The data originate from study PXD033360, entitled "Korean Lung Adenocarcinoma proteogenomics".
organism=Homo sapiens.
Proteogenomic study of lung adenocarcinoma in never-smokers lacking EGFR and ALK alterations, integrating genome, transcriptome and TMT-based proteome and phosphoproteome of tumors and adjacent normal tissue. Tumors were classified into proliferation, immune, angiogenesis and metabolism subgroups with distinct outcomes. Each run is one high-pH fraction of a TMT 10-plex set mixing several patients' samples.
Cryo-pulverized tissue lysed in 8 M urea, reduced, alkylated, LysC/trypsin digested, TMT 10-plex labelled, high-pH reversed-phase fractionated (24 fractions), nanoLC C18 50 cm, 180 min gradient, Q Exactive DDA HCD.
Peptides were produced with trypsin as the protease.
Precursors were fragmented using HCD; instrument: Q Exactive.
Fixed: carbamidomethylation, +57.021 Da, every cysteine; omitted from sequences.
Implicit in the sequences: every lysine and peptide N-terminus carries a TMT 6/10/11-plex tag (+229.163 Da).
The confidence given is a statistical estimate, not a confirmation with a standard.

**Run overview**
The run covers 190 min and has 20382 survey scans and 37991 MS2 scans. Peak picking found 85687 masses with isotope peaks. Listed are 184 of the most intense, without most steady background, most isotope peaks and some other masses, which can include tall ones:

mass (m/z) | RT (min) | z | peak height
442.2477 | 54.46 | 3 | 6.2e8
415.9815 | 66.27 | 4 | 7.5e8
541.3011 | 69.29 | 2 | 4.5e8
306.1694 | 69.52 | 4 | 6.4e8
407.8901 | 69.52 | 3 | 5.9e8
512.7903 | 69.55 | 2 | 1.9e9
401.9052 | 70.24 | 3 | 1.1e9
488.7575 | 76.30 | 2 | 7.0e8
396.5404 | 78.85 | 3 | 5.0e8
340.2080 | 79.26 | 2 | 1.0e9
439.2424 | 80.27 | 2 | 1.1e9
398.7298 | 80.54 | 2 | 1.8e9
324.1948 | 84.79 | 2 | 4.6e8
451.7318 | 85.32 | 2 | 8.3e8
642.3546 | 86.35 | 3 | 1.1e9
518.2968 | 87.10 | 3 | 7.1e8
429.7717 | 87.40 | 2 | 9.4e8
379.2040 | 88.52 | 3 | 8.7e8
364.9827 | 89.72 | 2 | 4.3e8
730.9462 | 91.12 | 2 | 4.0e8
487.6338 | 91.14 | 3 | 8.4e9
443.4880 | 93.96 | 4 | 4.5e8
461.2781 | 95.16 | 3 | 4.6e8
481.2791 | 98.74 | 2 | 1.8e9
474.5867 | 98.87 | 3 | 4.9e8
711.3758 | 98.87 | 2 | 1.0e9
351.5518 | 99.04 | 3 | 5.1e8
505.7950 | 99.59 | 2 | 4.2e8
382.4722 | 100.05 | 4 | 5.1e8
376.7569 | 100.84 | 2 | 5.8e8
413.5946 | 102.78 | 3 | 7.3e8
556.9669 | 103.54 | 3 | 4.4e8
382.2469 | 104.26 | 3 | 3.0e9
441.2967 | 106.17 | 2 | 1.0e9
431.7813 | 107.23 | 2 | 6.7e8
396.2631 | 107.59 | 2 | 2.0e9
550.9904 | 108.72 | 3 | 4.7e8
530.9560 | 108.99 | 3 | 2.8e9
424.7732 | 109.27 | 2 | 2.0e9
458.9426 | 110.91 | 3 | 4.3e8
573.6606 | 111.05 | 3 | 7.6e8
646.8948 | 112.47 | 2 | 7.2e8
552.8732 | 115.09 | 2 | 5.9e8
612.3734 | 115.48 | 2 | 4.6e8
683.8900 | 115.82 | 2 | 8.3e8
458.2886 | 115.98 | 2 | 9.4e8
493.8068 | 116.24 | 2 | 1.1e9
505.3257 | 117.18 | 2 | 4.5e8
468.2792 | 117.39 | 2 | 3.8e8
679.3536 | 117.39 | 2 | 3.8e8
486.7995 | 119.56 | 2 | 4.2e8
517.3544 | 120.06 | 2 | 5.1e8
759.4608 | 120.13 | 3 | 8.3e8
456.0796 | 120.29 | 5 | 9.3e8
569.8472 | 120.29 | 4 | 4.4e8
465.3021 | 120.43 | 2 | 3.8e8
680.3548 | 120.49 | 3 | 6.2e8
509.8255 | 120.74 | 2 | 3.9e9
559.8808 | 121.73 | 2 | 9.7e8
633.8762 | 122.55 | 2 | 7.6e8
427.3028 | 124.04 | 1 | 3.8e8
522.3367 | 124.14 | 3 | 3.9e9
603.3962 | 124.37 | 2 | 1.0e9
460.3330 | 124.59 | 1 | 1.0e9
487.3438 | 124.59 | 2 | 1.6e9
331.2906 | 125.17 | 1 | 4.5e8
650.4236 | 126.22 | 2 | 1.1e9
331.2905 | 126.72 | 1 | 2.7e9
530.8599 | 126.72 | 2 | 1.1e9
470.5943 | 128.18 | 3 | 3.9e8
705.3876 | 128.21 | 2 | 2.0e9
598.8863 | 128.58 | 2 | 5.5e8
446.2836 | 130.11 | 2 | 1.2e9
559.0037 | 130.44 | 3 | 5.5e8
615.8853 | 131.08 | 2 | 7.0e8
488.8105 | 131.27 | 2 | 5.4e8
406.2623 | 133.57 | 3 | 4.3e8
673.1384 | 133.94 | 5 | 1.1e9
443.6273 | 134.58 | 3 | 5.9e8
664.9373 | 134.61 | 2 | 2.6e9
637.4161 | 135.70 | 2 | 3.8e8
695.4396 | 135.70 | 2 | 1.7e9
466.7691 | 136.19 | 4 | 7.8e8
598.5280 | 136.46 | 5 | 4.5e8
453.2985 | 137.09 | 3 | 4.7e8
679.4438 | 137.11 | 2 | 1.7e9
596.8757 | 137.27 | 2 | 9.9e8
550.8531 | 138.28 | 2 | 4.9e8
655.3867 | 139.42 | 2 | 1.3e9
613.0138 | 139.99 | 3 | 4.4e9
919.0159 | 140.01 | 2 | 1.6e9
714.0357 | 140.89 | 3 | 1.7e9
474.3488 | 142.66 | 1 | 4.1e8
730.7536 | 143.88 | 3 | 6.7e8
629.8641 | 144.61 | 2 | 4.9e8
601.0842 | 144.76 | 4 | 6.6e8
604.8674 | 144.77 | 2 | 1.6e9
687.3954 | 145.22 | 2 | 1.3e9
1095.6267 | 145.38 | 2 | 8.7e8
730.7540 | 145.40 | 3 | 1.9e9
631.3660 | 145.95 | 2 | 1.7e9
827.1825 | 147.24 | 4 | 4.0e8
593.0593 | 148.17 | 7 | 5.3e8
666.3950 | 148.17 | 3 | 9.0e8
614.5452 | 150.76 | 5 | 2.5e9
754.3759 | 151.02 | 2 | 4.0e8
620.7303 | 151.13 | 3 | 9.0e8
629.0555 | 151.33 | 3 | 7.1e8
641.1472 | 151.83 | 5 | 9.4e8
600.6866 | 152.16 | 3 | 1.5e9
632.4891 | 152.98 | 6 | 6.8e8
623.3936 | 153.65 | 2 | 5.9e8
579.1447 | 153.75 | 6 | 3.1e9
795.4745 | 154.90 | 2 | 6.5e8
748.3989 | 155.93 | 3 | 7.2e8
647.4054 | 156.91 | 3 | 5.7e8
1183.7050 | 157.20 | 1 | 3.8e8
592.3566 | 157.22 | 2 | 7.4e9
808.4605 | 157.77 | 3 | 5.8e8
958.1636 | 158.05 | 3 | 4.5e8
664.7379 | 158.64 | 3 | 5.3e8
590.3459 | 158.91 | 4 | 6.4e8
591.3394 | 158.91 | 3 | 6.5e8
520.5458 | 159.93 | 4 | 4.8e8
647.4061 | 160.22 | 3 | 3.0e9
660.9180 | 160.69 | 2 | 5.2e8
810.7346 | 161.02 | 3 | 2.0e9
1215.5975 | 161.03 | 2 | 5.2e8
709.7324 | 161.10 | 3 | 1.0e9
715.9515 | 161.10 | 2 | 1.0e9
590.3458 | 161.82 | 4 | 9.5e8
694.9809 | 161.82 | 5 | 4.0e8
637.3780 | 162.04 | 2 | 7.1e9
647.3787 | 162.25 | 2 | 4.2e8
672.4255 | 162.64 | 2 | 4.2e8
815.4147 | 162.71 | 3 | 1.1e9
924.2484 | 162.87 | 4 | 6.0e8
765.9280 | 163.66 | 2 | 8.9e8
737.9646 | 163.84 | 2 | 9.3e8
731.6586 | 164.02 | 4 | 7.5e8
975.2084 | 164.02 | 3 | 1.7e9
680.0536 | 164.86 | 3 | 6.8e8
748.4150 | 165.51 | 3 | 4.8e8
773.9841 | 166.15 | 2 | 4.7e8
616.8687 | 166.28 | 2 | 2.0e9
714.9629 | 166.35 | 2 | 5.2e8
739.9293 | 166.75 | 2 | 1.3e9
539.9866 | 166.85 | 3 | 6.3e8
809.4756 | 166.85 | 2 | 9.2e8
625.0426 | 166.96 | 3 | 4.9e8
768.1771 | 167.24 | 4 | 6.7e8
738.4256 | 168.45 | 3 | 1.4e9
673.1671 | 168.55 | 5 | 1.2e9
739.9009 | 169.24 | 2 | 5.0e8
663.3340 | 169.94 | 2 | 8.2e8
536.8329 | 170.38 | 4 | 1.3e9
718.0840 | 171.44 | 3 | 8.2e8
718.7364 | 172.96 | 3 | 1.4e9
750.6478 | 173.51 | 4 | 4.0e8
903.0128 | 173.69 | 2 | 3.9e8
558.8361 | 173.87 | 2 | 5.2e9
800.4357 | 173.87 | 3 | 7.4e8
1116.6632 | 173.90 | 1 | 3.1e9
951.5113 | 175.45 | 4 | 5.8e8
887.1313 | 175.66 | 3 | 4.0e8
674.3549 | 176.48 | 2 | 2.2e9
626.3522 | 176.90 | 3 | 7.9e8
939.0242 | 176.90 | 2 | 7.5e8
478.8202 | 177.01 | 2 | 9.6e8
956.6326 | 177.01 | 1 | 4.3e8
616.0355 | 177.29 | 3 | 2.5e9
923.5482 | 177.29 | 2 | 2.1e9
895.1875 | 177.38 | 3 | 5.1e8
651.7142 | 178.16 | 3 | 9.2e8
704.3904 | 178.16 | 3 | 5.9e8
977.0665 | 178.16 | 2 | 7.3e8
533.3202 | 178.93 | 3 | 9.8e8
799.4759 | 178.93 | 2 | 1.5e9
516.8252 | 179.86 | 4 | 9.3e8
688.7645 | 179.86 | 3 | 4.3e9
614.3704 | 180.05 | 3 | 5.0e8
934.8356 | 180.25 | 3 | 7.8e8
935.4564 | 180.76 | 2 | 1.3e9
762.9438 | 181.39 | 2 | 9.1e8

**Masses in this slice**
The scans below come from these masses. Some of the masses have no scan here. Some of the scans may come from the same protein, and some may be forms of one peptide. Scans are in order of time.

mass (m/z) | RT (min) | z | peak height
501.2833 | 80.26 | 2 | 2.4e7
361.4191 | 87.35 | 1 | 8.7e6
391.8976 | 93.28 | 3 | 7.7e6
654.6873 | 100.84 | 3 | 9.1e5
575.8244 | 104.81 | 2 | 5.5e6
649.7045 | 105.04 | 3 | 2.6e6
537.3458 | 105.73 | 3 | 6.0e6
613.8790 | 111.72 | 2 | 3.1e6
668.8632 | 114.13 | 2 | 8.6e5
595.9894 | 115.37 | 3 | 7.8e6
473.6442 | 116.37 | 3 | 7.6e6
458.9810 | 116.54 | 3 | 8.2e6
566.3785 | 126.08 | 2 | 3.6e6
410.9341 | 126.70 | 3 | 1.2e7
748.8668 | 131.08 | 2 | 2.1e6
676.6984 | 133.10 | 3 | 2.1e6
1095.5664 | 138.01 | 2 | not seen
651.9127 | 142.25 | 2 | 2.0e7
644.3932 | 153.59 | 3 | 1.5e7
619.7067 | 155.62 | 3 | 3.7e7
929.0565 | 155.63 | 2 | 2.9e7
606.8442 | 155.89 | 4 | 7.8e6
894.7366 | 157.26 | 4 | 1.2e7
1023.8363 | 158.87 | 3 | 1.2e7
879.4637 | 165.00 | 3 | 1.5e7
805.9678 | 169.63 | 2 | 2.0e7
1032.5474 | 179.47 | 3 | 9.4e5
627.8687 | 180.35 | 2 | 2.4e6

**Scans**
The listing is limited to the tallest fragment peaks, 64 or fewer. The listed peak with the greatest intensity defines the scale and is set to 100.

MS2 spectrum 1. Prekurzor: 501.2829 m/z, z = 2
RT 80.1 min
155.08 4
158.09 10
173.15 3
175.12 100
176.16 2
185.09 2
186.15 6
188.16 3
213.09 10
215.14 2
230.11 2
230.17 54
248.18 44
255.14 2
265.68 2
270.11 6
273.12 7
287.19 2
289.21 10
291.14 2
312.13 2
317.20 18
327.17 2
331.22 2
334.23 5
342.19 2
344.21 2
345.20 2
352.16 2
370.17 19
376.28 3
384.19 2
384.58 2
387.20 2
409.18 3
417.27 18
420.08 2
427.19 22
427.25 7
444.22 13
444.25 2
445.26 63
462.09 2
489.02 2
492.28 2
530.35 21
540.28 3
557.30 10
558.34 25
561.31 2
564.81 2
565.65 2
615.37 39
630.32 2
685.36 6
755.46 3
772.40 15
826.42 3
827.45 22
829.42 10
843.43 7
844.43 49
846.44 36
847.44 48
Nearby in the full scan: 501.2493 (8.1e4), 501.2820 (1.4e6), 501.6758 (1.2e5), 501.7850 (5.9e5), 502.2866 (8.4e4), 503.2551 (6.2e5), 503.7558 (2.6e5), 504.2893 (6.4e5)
Matched peaks:
int. GP 155.08
y(1)-NH3 158.09
y(1) 175.12
int. PD-CO 185.09
int. PD 213.09
intact tag 230.17
int. GPD 270.11
y(2)-NH3 273.12
a(1) 289.21
b(1) 317.20
y(3)-NH3 370.17
y(3) 387.20
a(2) 417.27
y(4)-NH3 427.19
b(2)-H2O 427.25
y(4) 444.22
b(2) 445.26
prec-H2O^2 492.28
a(3) 530.35
y(5)-NH3 540.28
y(5) 557.30
b(3) 558.34
b(4) 615.37
y(6) 685.36
b(6) 827.45
Suggested sequence: SQIGPDR (0.98)

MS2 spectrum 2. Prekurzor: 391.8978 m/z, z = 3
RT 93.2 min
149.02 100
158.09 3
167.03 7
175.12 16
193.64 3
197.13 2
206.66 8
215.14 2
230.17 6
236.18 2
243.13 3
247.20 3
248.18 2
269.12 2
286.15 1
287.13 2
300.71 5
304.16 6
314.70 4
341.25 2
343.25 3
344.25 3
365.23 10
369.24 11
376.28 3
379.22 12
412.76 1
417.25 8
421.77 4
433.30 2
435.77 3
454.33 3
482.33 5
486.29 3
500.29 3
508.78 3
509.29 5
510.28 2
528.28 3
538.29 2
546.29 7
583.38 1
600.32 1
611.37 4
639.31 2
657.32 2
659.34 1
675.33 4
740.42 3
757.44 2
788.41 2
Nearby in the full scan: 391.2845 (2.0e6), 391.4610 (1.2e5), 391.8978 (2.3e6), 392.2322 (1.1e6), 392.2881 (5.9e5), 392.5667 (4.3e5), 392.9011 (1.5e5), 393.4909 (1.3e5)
Matched peaks:
y(1)-NH3 158.09
y(1) 175.12
b(1)^2 193.64
intact tag 230.17
y(2)-H2O 286.15
y(2)-NH3 287.13
y(2) 304.16
b(3)^2 314.70
b(4)^2 379.22
y(3) 417.25
b(5)^2 435.77
b(2)-NH3 482.33
b(6)^2 500.29
y(4)-H2O 528.28
y(4) 546.29
b(3)-NH3 611.37
y(5)-H2O 657.32
y(5) 675.33
b(4)-NH3 740.42
b(4) 757.44
y(6) 788.41
Suggested sequence: RIEELER (0.40); or RLEELER (0.30); or RLEEIER (0.30)

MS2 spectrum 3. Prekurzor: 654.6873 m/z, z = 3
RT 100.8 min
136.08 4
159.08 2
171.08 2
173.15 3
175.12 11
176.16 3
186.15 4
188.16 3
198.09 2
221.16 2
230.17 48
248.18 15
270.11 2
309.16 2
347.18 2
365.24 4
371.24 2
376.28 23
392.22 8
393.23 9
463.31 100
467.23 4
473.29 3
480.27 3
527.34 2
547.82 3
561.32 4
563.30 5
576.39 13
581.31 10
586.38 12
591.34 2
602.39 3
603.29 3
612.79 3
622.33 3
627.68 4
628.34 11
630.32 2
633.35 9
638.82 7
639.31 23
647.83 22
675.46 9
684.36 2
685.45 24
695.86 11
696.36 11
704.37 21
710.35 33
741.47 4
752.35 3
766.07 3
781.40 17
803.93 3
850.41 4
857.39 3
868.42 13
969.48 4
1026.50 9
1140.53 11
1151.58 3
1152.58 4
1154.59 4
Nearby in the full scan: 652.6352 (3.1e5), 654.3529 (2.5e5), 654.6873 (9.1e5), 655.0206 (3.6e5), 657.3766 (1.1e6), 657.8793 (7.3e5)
Matched peaks:
immonium Y 136.08
int. AS 159.08
intact tag 230.17
a(1) 365.24
y(1) 376.28
b(1) 393.23
y(2) 463.31
b(2) 480.27
b(3)-H2O 563.30
y(3) 576.39
b(3) 581.31
prec-CH4SO^3 633.35
y(4) 675.46
b(4) 710.35
b(5) 781.40
b(6)-H2O 850.41
b(6) 868.42
b(7) 969.48
b(8) 1026.50
b(9) 1140.53
Suggested sequence: YSTEASTGNM(ox)VISK (0.90)

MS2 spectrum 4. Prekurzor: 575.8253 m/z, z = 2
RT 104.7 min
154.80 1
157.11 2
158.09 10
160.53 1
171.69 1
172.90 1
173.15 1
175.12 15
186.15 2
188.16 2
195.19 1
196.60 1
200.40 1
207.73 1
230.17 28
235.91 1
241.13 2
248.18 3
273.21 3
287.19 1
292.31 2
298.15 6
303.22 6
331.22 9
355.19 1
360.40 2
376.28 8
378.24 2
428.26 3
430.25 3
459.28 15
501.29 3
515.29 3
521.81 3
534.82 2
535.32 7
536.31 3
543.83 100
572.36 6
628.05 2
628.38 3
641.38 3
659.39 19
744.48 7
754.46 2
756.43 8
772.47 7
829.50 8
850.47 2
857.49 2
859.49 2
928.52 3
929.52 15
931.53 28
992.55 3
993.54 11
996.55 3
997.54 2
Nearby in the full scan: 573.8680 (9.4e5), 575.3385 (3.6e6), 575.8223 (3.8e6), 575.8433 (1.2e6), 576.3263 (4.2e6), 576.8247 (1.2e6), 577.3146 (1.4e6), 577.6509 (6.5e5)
Matched peaks:
y(1)-H2O 157.11
y(1)-NH3 158.09
y(1) 175.12
intact tag 230.17
a(1) 303.22
b(1) 331.22
y(4)-CH4SO 428.26
b(2) 459.28
y(5)-CH4SO 515.29
prec-CH4SO^2 543.83
b(3) 572.36
y(6)-CH4SO 628.38
b(4)-H2O 641.38
b(4) 659.39
a(5) 744.48
b(5)-H2O 754.46
y(7)-CH4SO 756.43
b(5) 772.47
b(6) 829.50
Suggested sequence: TQLSIGM(ox)R (0.99)

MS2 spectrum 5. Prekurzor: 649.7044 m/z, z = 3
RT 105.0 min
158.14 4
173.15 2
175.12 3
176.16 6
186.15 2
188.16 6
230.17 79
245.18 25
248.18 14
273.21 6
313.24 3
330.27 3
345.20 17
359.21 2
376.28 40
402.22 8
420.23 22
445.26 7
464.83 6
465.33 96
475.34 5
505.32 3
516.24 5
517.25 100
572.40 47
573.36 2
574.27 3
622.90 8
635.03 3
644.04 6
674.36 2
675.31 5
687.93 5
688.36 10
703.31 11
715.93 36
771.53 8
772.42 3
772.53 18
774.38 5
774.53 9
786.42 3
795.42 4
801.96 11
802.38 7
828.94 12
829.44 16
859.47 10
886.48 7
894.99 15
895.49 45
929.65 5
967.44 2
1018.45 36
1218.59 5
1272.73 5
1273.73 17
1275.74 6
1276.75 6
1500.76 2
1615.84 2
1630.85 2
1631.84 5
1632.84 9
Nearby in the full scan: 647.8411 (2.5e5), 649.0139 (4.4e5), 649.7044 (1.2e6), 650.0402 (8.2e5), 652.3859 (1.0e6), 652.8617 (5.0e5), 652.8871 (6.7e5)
Matched peaks:
intact tag 230.17
b(1) 345.20
y(1) 376.28
b(2) 402.22
y(4)^2 465.33
y(2) 475.34
b(3) 517.25
y(3) 572.40
b(4) 574.27
y(7)^2 622.90
a(5) 675.31
b(9)^2 688.36
b(5) 703.31
y(9)^2 715.93
a(6) 774.38
b(11)^2 786.42
y(11)^2 801.96
b(6) 802.38
y(4) 929.65
b(8) 1018.45
Suggested sequence: DGN(deam)GEVTDKPVK (0.99)

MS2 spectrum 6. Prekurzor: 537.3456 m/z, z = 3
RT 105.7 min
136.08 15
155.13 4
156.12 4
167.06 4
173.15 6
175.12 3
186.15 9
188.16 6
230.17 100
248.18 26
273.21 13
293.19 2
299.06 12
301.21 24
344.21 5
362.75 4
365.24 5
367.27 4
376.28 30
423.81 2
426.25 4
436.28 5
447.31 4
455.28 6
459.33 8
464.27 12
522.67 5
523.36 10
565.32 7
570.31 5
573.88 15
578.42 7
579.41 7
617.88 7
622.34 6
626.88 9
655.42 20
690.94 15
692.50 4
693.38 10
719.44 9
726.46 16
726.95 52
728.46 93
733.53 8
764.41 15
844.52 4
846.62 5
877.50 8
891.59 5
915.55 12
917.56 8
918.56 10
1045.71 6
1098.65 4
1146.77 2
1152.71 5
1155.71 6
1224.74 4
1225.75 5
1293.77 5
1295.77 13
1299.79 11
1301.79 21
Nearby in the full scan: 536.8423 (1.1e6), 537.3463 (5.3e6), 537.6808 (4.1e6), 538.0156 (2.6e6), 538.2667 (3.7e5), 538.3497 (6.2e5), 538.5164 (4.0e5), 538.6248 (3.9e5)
Matched peaks:
immonium Y 136.08
intact tag 230.17
a(1) 273.21
b(1) 301.21
y(2)^2 367.27
y(1) 376.28
y(3)^2 423.81
a(2) 436.28
y(4)^2 459.33
b(2) 464.27
y(6)^2 523.36
b(3) 565.32
y(7)^2 573.88
b(8)^2 617.88
b(4) 622.34
y(8)^2 655.42
b(5) 693.38
y(2) 733.53
b(6) 764.41
y(3) 846.62
b(7) 877.50
y(6) 1045.71
Suggested sequence: AYTGAAIKK (0.99)

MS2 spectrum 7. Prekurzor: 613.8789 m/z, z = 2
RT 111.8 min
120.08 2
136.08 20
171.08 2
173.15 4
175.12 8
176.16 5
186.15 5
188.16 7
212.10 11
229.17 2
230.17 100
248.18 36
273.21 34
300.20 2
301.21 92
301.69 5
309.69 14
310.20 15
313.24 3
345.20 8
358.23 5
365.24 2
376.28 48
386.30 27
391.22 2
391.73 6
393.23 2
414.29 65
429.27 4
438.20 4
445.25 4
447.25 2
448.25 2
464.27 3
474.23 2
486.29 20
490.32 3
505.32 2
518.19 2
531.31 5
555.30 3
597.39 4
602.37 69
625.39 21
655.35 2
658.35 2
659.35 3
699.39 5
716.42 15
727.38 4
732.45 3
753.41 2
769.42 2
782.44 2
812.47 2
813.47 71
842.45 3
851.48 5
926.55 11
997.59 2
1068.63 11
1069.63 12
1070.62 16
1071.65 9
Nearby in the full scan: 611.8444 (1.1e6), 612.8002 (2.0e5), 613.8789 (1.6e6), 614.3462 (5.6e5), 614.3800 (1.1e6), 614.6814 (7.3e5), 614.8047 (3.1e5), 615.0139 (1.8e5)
Matched peaks:
int. PN 212.10
intact tag 230.17
a(1) 273.21
b(1) 301.21
y(1) 376.28
a(2) 386.30
b(2) 414.29
int. PNPE 438.20
y(2) 505.32
a(4) 597.39
y(3) 602.37
b(4) 625.39
y(4)-NH3 699.39
y(4) 716.42
y(5) 813.47
b(6) 851.48
y(6) 926.55
Suggested sequence: ALPNPEK (0.99)

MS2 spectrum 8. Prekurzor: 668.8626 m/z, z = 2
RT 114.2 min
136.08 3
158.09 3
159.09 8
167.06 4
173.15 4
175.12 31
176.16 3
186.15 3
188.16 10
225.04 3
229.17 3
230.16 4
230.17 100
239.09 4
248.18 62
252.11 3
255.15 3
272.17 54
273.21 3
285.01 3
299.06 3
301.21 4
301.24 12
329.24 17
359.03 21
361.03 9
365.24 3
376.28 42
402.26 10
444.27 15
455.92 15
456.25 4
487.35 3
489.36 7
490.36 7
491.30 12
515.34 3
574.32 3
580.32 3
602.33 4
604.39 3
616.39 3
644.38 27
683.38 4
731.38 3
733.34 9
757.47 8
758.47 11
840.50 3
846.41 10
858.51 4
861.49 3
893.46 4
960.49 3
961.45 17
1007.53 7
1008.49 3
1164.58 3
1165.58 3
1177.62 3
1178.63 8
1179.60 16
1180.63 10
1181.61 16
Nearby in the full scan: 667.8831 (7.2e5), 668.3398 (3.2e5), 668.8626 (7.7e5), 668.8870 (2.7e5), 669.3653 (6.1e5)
Matched peaks:
intact tag 230.17
a(1) 301.24
b(1) 329.24
y(1) 376.28
b(2) 444.27
y(2) 491.30
y(3) 604.39
b(4) 733.34
y(5) 893.46
b(6) 961.45
y(6) 1008.49
Suggested sequence: VDCEIDK (0.95)

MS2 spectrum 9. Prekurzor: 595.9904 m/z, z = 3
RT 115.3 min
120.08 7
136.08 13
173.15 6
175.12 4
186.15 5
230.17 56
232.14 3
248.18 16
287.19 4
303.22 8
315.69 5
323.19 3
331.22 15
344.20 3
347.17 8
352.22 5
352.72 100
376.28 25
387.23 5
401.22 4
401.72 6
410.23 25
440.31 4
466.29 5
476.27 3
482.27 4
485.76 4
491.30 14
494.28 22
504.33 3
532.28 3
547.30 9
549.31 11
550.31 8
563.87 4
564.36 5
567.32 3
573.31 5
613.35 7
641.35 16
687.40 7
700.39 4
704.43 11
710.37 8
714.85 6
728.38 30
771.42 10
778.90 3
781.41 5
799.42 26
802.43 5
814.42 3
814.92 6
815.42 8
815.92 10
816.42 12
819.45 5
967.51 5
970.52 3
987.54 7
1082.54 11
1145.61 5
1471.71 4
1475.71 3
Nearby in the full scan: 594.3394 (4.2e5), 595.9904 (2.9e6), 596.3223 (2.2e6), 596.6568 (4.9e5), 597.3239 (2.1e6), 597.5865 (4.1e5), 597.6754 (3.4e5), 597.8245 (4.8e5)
Matched peaks:
immonium F 120.08
immonium Y 136.08
intact tag 230.17
a(1) 303.22
y(3)-NH3^2 315.69
b(1) 331.22
y(4)-NH3^2 344.20
y(4)^2 352.72
y(1) 376.28
y(5)-H2O^2 401.22
y(5)-NH3^2 401.72
y(5)^2 410.23
a(2) 466.29
b(2)-H2O 476.27
y(7)-NH3^2 485.76
y(2) 491.30
b(2) 494.28
y(9)^2 573.31
a(3) 613.35
b(3) 641.35
y(4)-NH3 687.40
a(4) 700.39
y(4) 704.43
b(4)-H2O 710.37
b(4) 728.38
a(5) 771.42
b(5)-H2O 781.41
b(5) 799.42
y(5)-NH3 802.43
y(5) 819.45
b(7) 967.51
y(7)-NH3 970.52
y(7) 987.54
b(8) 1082.54
y(9) 1145.61
Suggested sequence: TYFSAPAN(deam)GRDK (0.99)

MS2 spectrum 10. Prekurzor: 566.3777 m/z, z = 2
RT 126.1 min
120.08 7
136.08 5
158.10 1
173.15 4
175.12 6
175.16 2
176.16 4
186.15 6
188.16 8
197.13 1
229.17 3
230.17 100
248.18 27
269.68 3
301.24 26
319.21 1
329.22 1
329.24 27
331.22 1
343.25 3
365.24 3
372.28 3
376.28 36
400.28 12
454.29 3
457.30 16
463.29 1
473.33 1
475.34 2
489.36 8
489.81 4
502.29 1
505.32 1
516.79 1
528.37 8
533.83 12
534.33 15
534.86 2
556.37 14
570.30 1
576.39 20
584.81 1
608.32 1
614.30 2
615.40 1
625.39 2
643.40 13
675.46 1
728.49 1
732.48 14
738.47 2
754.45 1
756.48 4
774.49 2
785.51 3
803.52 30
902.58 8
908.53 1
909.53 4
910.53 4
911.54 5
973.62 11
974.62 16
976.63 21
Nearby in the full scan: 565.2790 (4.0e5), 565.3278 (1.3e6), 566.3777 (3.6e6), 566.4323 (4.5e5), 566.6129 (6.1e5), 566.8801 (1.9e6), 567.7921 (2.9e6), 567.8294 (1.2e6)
Matched peaks:
intact tag 230.17
a(1) 301.24
b(1) 329.24
a(2) 372.28
y(1) 376.28
b(2) 400.28
b(3) 457.30
y(2) 489.36
a(4) 528.37
b(4) 556.37
y(3) 576.39
a(5) 615.40
b(5)-H2O 625.39
b(5) 643.40
y(4) 675.46
y(5) 732.48
b(6)-H2O 738.47
b(6) 756.48
y(6)-H2O 785.51
y(6) 803.52
Suggested sequence: VAGVSLK (0.45); or VAGSVLK (0.25); or anything else (0.30)

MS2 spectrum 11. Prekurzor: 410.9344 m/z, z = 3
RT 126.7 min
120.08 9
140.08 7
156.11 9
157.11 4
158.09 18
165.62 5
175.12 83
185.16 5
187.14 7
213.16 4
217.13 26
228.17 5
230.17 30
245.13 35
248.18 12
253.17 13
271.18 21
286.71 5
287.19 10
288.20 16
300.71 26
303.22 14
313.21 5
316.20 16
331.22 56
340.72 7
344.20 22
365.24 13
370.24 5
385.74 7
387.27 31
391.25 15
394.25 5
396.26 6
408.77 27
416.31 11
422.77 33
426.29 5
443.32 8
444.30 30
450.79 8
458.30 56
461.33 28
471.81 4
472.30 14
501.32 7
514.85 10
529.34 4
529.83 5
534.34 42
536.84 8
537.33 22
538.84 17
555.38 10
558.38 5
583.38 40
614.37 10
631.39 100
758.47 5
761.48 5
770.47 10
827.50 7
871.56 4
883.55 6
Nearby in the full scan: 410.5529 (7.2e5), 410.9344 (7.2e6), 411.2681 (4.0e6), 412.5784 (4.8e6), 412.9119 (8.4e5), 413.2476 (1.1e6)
Matched peaks:
immonium F 120.08
y(1)-H2O 157.11
y(1)-NH3 158.09
y(1) 175.12
int. VL-CO 185.16
int. VL 213.16
int. PF-CO 217.13
intact tag 230.17
int. PF 245.13
y(2)-NH3 271.18
y(2) 288.20
b(3)^2 300.71
a(1) 303.22
y(5)^2 316.20
b(1) 331.22
b(4)-NH3^2 340.72
int. PFV 344.20
y(3)-NH3 370.24
y(6)-NH3^2 385.74
y(3) 387.27
y(6)^2 394.25
a(2) 416.31
b(5)^2 422.77
b(2)-H2O 426.29
b(2) 444.30
y(7)^2 450.79
b(6)^2 472.30
y(4) 534.34
b(3)-NH3 583.38
y(5)-NH3 614.37
y(5) 631.39
y(6)-NH3 770.47
b(5)-NH3 827.50
y(7)-NH3 883.55
Suggested sequence: TLRPFVLR (0.99)

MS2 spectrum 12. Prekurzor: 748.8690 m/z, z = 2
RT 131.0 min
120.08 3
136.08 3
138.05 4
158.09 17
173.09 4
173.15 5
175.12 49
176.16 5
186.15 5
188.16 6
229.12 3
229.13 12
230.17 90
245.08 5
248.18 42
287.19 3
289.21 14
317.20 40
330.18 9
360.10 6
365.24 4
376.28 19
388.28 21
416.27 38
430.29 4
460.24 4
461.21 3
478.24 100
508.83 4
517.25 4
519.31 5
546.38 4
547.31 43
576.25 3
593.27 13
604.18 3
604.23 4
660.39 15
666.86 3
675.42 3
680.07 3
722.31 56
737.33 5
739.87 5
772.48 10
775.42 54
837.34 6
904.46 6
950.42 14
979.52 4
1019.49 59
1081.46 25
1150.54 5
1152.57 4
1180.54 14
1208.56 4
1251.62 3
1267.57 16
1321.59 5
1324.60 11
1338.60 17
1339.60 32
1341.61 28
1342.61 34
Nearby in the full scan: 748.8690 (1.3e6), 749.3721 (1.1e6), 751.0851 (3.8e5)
Matched peaks:
y(1)-NH3 158.09
int. TA 173.09
y(1) 175.12
int. ID 229.12
y(2)-NH3 229.13
intact tag 230.17
int. DE 245.08
a(1) 289.21
b(1) 317.20
y(3)-NH3 330.18
int. DED 360.10
a(2) 388.28
b(2) 416.27
y(4)-H2O 460.24
y(4)-NH3 461.21
y(4) 478.24
a(3) 519.31
b(3) 547.31
y(5)-NH3 576.25
y(5) 593.27
b(4) 660.39
y(6) 722.31
prec-H2O^2 739.87
b(5) 775.42
y(7) 837.34
b(6) 904.46
y(8) 950.42
b(7) 1019.49
y(9) 1081.46
b(8) 1150.54
y(10) 1180.54
Suggested sequence: SVMIDEDMTAR (0.99)

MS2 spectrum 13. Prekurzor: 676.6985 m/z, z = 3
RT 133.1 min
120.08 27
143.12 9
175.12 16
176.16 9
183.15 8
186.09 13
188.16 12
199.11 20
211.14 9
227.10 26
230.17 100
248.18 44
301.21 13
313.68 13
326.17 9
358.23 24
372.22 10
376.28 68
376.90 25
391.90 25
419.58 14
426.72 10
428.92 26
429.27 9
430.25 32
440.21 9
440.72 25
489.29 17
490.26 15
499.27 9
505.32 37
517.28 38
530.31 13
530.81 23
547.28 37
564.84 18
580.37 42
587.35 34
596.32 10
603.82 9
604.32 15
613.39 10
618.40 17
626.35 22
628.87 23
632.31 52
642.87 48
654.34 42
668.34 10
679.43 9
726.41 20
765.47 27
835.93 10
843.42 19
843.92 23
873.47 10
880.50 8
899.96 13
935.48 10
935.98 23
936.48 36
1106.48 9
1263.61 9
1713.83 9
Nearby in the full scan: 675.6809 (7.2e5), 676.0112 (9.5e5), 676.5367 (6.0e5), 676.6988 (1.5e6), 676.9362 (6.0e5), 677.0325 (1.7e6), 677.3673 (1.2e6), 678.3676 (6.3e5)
Matched peaks:
immonium F 120.08
intact tag 230.17
b(1) 358.23
b(5)^2 372.22
y(1) 376.28
b(2) 429.27
y(2) 505.32
b(3) 530.31
y(3) 618.40
b(9)^2 632.31
b(5)-NH3 726.41
y(4) 765.47
y(12)^2 835.93
b(6)-NH3 873.47
y(5) 880.50
b(9) 1263.61
Suggested sequence: QATGRFEEDFIEK (0.99)

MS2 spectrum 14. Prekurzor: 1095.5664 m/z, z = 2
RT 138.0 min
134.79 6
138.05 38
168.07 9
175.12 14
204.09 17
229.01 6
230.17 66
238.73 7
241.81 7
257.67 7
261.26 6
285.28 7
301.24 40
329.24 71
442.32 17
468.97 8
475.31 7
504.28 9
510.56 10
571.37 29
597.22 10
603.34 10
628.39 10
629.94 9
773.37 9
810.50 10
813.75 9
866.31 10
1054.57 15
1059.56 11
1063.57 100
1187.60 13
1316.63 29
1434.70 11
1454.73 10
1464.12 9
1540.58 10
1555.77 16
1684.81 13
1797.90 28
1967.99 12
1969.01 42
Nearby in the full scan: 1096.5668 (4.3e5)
Matched peaks:
y(1) 175.12
intact tag 230.17
a(1) 301.24
b(1) 329.24
b(2) 442.32
y(4) 504.28
b(3) 571.37
y(5) 603.34
b(4) 628.39
y(13)-NH3^2 773.37
prec-CH4SO^2 1063.57
y(10) 1187.60
y(14)-CH4SO 1555.77
y(15)-CH4SO 1684.81
b(14)-H2O 1797.90
Suggested sequence: VLEGM(ox)VEENQVNVEVTR (0.95)

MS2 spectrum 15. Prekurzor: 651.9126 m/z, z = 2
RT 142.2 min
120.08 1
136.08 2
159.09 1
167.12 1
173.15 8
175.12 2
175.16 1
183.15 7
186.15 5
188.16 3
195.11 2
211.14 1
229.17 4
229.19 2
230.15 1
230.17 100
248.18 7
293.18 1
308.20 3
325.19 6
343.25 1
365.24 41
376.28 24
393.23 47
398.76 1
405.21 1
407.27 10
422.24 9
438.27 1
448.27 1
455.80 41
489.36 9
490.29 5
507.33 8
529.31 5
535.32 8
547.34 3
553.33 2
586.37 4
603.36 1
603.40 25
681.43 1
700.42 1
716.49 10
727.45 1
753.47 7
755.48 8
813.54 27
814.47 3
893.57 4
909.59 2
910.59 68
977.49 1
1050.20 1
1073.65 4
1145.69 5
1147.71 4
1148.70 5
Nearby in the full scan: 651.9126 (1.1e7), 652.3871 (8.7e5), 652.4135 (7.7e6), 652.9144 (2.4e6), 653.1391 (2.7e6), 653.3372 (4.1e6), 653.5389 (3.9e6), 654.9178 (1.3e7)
Matched peaks:
immonium Y 136.08
int. PP-CO 167.12
int. PI-CO 183.15
int. PP 195.11
int. PI 211.14
intact tag 230.17
int. PPI 308.20
int. PIN 325.19
a(1) 365.24
y(1) 376.28
b(1) 393.23
y(5)-NH3^2 398.76
y(5)^2 407.27
int. PPIN 422.24
int. PINL 438.27
y(6)^2 455.80
y(2) 489.36
b(2) 490.29
int. PPINL 535.32
y(3)-NH3 586.37
y(3) 603.40
b(4) 700.42
y(4) 716.49
y(5) 813.54
b(5) 814.47
y(6)-NH3 893.57
y(6) 910.59
Suggested sequence: YPPINLK (0.99)

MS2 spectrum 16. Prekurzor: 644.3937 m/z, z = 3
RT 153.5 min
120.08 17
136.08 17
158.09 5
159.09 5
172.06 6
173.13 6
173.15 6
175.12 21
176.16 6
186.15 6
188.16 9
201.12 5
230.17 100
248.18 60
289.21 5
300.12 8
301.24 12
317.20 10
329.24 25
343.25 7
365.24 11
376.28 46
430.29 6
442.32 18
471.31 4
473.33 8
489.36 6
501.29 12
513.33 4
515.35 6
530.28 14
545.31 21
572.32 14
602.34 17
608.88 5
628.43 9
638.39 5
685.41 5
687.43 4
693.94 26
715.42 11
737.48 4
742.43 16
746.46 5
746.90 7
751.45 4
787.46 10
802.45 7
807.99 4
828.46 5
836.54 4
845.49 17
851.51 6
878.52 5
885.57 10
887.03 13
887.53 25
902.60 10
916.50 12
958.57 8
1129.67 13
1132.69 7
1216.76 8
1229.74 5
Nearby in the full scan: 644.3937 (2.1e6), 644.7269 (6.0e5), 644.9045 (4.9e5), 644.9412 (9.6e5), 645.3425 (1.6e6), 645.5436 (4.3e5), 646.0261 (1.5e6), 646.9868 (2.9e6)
Matched peaks:
intact tag 230.17
a(1) 289.21
b(1) 317.20
y(1) 376.28
b(2) 430.29
y(2)-NH3 515.35
b(3) 545.31
b(4) 602.34
y(9)^2 608.88
y(3)-NH3 628.43
prec-H2O^3 638.39
a(5) 687.43
y(11)^2 693.94
b(5) 715.42
y(12)^2 751.45
b(6) 802.45
y(13)^2 807.99
y(6)-NH3 885.57
y(6) 902.60
b(7) 916.50
y(9) 1216.76
Suggested sequence: SLDGISNIGSIIRK (0.99)

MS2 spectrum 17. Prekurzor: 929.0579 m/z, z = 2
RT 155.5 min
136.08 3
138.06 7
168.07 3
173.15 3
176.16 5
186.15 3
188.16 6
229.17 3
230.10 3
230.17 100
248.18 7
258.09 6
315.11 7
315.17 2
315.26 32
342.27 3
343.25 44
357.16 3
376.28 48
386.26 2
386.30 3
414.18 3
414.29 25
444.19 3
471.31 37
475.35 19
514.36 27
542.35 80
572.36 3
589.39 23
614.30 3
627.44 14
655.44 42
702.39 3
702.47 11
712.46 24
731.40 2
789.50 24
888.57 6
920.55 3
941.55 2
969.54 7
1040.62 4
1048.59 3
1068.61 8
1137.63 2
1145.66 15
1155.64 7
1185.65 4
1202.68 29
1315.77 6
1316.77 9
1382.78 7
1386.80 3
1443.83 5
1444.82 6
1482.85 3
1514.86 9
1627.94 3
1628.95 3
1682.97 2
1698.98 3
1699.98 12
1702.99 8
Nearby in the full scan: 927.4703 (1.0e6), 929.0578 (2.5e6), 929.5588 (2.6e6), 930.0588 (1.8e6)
Matched peaks:
int. PC-CO 230.10
intact tag 230.17
int. PC 258.09
int. GPC 315.11
int. SLN 315.17
a(1) 315.26
b(1) 343.25
int. PCV 357.16
y(1) 376.28
a(2) 386.30
int. GPCV 414.18
b(2) 414.29
int. PCVS 444.19
b(3) 471.31
y(2) 475.35
a(4) 514.36
b(4) 542.35
y(3)-NH3 572.36
y(3) 589.39
a(5) 627.44
b(5) 655.44
y(4) 702.47
b(6) 712.46
y(5) 789.50
y(6) 888.57
prec-NH3^2 920.55
a(8) 941.55
b(8) 969.54
a(9) 1040.62
b(9) 1068.61
b(10)-H2O 1137.63
y(8) 1145.66
b(10) 1155.64
y(9)-NH3 1185.65
y(9) 1202.68
y(10) 1315.77
y(10) M+1 1316.77
b(12) 1382.78
y(11) 1386.80
y(12) 1443.83
y(12) M+1 1444.82
y(13) 1514.86
Suggested sequence: IAGAIGPCVSLNVK (0.99)

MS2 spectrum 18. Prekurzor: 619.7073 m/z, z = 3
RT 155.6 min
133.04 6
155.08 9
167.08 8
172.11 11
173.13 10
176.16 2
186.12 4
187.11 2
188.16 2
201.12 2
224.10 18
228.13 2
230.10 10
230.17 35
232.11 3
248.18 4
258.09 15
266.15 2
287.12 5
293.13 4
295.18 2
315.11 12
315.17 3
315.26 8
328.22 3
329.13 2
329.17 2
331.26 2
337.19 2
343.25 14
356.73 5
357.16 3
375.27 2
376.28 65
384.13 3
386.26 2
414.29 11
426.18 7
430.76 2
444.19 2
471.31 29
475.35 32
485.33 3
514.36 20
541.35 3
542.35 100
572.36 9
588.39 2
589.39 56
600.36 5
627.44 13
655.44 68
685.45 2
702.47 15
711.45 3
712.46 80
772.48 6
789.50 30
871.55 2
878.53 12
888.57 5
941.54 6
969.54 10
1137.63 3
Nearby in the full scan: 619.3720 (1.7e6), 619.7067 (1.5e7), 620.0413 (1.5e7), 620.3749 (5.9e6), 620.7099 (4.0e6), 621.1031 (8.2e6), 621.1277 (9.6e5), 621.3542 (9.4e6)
The same neutral mass as scan 17, at another charge and at about the same time. Recurring here: that scan's b(6), b(8), y(1), y(2), y(3), y(4), y(5) and y(6).
Matched peaks:
immonium C(cam) 133.04
int. GP 155.08
int. SL-CO 173.13
int. VS 187.11
int. SL 201.12
int. LN 228.13
int. PC-CO 230.10
intact tag 230.17
int. PC 258.09
int. GPC 315.11
int. SLN 315.17
a(1) 315.26
b(1) 343.25
int. PCV 357.16
y(1) 376.28
b(2) 414.29
int. PCVS 444.19
b(3) 471.31
y(2) 475.35
a(4) 514.36
b(4) 542.35
y(3)-NH3 572.36
y(3) 589.39
a(5) 627.44
b(5) 655.44
y(4)-NH3 685.45
y(4) 702.47
b(6) 712.46
y(5)-NH3 772.48
y(5) 789.50
y(6)-NH3 871.55
y(6) 888.57
a(8) 941.54
b(8) 969.54
b(10)-H2O 1137.63
Suggested sequence: IAGAIGPCVSLNVK (0.99)

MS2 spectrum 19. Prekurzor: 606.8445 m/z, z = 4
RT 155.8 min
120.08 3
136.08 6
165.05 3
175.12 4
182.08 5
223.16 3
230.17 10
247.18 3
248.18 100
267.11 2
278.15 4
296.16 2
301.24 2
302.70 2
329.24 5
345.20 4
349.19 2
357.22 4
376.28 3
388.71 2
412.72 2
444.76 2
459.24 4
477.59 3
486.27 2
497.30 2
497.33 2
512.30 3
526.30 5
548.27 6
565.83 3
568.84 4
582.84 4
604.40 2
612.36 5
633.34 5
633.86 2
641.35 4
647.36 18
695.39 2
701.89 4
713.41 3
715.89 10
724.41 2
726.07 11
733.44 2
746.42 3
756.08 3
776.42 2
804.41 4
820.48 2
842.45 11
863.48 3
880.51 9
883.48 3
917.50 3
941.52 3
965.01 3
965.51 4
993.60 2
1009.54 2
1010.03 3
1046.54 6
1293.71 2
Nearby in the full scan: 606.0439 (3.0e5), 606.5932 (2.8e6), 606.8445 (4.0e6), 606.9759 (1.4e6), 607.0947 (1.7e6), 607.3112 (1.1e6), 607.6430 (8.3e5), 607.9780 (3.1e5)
Matched peaks:
intact tag 230.17
b(1) 345.20
y(1) 376.28
b(4)^2 444.76
b(6)^2 565.83
y(8)^2 582.84
y(9)^2 647.36
y(9) 1293.71
Suggested sequence: DGKELEETAARM(ox)EIK isolated at M+1 (0.45); or anything else (0.55)

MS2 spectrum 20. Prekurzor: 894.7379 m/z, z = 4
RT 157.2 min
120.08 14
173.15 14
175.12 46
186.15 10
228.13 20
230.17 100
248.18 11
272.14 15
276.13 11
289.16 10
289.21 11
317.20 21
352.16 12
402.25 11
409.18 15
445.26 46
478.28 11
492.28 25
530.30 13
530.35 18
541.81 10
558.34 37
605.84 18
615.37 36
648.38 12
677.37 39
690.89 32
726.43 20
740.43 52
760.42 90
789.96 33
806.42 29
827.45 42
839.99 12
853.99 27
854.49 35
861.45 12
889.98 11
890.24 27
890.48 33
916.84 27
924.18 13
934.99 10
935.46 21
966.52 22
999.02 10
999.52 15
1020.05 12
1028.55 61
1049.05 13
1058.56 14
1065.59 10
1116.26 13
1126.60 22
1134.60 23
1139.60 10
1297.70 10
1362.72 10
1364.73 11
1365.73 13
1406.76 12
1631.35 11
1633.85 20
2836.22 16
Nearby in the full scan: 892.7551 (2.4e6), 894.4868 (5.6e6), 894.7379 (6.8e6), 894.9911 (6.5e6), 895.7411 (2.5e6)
Matched peaks:
immonium F 120.08
y(1) 175.12
int. VQ 228.13
intact tag 230.17
y(2)-NH3 272.14
int. QF 276.13
y(2) 289.16
a(1) 289.21
b(1) 317.20
y(3) 402.25
b(2) 445.26
b(7)^2 492.28
y(4) 530.30
a(3) 530.35
b(8)^2 541.81
b(3) 558.34
b(9)^2 605.84
b(4) 615.37
y(5) 677.37
b(11)^2 690.89
b(12)^2 740.43
y(10)^2 760.42
b(13)^2 789.96
y(6) 806.42
b(6) 827.45
b(14)^2 853.99
b(14)^2 M+1 854.49
y(12)^2 861.45
prec-H2O^4 889.98
prec-NH3^4 890.24
prec-NH3^4 M+1 890.48
y(21)^3 916.84
y(13)^2 934.99
y(7) 935.46
b(7)-NH3 966.52
y(14)^2 999.02
y(14)^2 M+1 999.52
b(17)-NH3^2 1020.05
b(17)^2 1028.55
b(24)^3 1058.56
b(8)-NH3 1065.59
y(17)^2 1126.60
y(9) 1406.76
Suggested sequence: SQIGPDRVQIGVVQFSDINKEEFQLNR isolated at M+1 (0.99)

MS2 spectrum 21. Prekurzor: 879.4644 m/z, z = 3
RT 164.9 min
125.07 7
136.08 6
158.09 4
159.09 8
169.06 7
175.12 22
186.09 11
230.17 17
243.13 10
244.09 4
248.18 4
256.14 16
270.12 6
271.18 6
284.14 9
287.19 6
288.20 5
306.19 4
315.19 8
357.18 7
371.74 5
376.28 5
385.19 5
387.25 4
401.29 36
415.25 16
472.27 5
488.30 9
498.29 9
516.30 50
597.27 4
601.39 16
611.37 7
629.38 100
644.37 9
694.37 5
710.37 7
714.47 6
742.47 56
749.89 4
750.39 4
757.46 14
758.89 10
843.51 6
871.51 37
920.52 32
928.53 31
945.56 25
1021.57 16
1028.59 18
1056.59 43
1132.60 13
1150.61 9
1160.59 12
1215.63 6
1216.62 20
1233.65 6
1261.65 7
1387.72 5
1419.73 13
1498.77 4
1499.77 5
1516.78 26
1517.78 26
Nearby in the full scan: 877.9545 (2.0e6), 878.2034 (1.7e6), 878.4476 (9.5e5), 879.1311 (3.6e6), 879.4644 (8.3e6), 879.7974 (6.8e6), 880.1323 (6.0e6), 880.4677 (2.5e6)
Matched peaks:
immonium Y 136.08
y(1)-NH3 158.09
immonium W 159.09
y(1) 175.12
int. GQ 186.09
intact tag 230.17
int. LE 243.13
int. QD 244.09
int. PW-CO 256.14
y(2)-NH3 271.18
int. PW 284.14
b(1) 287.19
y(2) 288.20
int. LQD 357.18
a(2) 387.25
y(3) 401.29
b(2) 415.25
a(3) 488.30
b(3)-H2O 498.29
b(3) 516.30
a(4) 601.39
b(4)-H2O 611.37
b(4) 629.38
y(5) 644.37
a(5) 714.47
b(5) 742.47
y(6) 757.46
a(6) 843.51
b(6) 871.51
y(7) 920.52
b(7) 928.53
y(8) 1021.57
a(8) 1028.59
b(8) 1056.59
y(9)-H2O 1132.60
y(9) 1150.61
y(10)-CH4SO 1233.65
y(11)-CH4SO 1419.73
y(12)-CH4SO 1516.78
y(12)-CH4SO M+1 1517.78
Suggested sequence: GQTLLEGQPWM(ox)ETYLQDILR (0.90)

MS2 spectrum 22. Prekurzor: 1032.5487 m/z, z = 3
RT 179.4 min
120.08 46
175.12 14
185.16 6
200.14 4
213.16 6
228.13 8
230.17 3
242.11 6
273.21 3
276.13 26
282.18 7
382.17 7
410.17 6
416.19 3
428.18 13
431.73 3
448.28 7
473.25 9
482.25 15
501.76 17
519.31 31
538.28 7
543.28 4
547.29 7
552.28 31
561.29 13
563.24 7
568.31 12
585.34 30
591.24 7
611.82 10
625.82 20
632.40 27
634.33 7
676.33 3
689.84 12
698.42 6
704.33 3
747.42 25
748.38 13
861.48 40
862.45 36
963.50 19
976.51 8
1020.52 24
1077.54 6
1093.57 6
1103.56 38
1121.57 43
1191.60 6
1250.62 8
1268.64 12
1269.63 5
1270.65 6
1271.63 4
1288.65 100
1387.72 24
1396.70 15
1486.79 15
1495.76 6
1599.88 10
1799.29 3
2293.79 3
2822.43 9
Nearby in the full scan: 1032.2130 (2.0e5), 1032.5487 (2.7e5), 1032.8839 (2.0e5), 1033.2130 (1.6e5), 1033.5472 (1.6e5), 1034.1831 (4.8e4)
Matched peaks:
immonium F 120.08
y(1) 175.12
int. VI-CO 185.16
int. QV-CO 200.14
int. VI 213.16
int. QV 228.13
intact tag 230.17
int. PSG 242.11
a(1) 273.21
int. FQ 276.13
int. IPA 282.18
int. PSGAD 428.18
b(2) 448.28
b(3) 519.31
y(5)-NH3 568.31
y(5) 585.34
int. PSGADY 591.24
b(4) 632.40
y(6) 698.42
b(5) 747.42
y(7) 861.48
b(6) 862.45
b(7) 963.50
y(8) 976.51
b(8) 1020.52
a(9) 1093.57
b(9)-H2O 1103.56
b(9) 1121.57
y(11) 1191.60
b(10)-H2O 1250.62
b(10) 1268.64
y(12)-H2O 1270.65
y(12)-NH3 1271.63
y(12) 1288.65
y(13) 1387.72
b(11) 1396.70
y(14) 1486.79
b(12) 1495.76
y(15) 1599.88
Suggested sequence: AFAIDDTGTFQVIVVPSGADYIPALER isolated at M+1 (0.99)

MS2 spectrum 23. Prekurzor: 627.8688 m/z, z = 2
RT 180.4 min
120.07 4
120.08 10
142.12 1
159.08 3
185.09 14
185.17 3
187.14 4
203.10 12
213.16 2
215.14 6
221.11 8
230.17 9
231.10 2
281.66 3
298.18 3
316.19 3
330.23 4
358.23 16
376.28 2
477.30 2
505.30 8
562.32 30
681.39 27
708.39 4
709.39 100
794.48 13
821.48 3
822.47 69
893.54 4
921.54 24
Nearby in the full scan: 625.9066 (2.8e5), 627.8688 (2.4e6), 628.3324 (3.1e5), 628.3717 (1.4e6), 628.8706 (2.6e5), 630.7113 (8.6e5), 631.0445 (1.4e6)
Matched peaks:
y(1) 120.07
immonium F 120.08
int. IV-CO 185.17
int. LT-CO 187.14
y(2)-H2O 203.10
int. IV 213.16
int. LT 215.14
y(2) 221.11
intact tag 230.17
y(3)-H2O 316.19
a(1) 330.23
b(1) 358.23
a(2) 477.30
b(2) 505.30
b(3) 562.32
a(4) 681.39
b(4) 709.39
a(5) 794.48
b(5) 822.47
a(6) 893.54
b(6) 921.54
Suggested sequence: QFGFIVLTT (0.99)

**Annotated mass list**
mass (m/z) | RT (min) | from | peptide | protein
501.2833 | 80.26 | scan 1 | SQIGPDR | COL6A6
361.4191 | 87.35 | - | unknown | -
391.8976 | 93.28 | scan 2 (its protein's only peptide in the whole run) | RIEELER (I or L uncertain) | TTN (or a close relative) (rests on one peptide)
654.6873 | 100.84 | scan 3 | YSTEASTGNM(ox)VISK | OLFM4
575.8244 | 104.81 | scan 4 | TQLSIGM(ox)R | COL6A6
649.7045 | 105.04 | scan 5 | DGN(deam)GEVTDKPVK | DSG2
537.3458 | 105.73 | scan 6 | AYTGAAIKK | COL6A6
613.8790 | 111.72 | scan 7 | ALPNPEK | POP1 (or a close relative)
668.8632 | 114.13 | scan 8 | VDCEIDK | COL6A6
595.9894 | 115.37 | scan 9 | TYFSAPAN(deam)GRDK | COL6A6
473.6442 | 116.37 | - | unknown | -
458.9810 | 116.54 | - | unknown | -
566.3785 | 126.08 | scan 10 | VAGVSLK (only a guess) | -
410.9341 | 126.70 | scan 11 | TLRPFVLR | PLSCR4
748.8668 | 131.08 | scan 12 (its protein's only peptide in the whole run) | SVMIDEDMTAR | ILK (rests on one peptide)
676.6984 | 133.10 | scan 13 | QATGRFEEDFIEK | SNX33
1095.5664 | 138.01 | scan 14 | VLEGM(ox)VEENQVNVEVTR | DSG2
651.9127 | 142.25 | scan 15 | YPPINLK | COL6A6
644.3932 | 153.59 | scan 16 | SLDGISNIGSIIRK | PLSCR4
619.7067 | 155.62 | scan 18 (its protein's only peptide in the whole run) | IAGAIGPCVSLNVK | SEC23B (rests on one peptide)
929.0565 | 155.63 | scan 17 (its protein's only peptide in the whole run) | IAGAIGPCVSLNVK | SEC23B (rests on one peptide)
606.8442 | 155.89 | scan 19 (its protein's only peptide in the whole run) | DGKELEETAARM(ox)EIK isolated at M+1 (only a guess) | TTN, if the peptide is right (rests on one peptide)
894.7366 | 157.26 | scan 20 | SQIGPDRVQIGVVQFSDINKEEFQLNR isolated at M+1 | COL6A6
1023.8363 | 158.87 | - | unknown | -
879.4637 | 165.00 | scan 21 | GQTLLEGQPWM(ox)ETYLQDILR | COL6A6
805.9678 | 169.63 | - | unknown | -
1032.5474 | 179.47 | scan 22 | AFAIDDTGTFQVIVVPSGADYIPALER isolated at M+1 | COL6A6
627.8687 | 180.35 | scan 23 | QFGFIVLTT | RPS15A

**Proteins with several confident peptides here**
- Scans 1, 4, 6, 8, 9, 15, 20, 21 and 22: 9 peptides of Collagen alpha-6(VI) chain (COL6A6, A6NMZ7). These scans cover residues 117-128, 306-314, 652-678, 992-998, 1200-1219, 1358-1365, 1909-1935 and 2173-2179 of its 2263 residues.
- Scans 5 and 14: 2 peptides of Desmoglein-2 (DSG2, Q14126). These scans cover residues 243-254 and 276-292 of its 1118 residues.
- Scans 11 and 16: 2 peptides of Phospholipid scramblase 4 (PLSCR4, Q9NRQ2). These scans cover residues 170-177 and 265-278 of its 329 residues.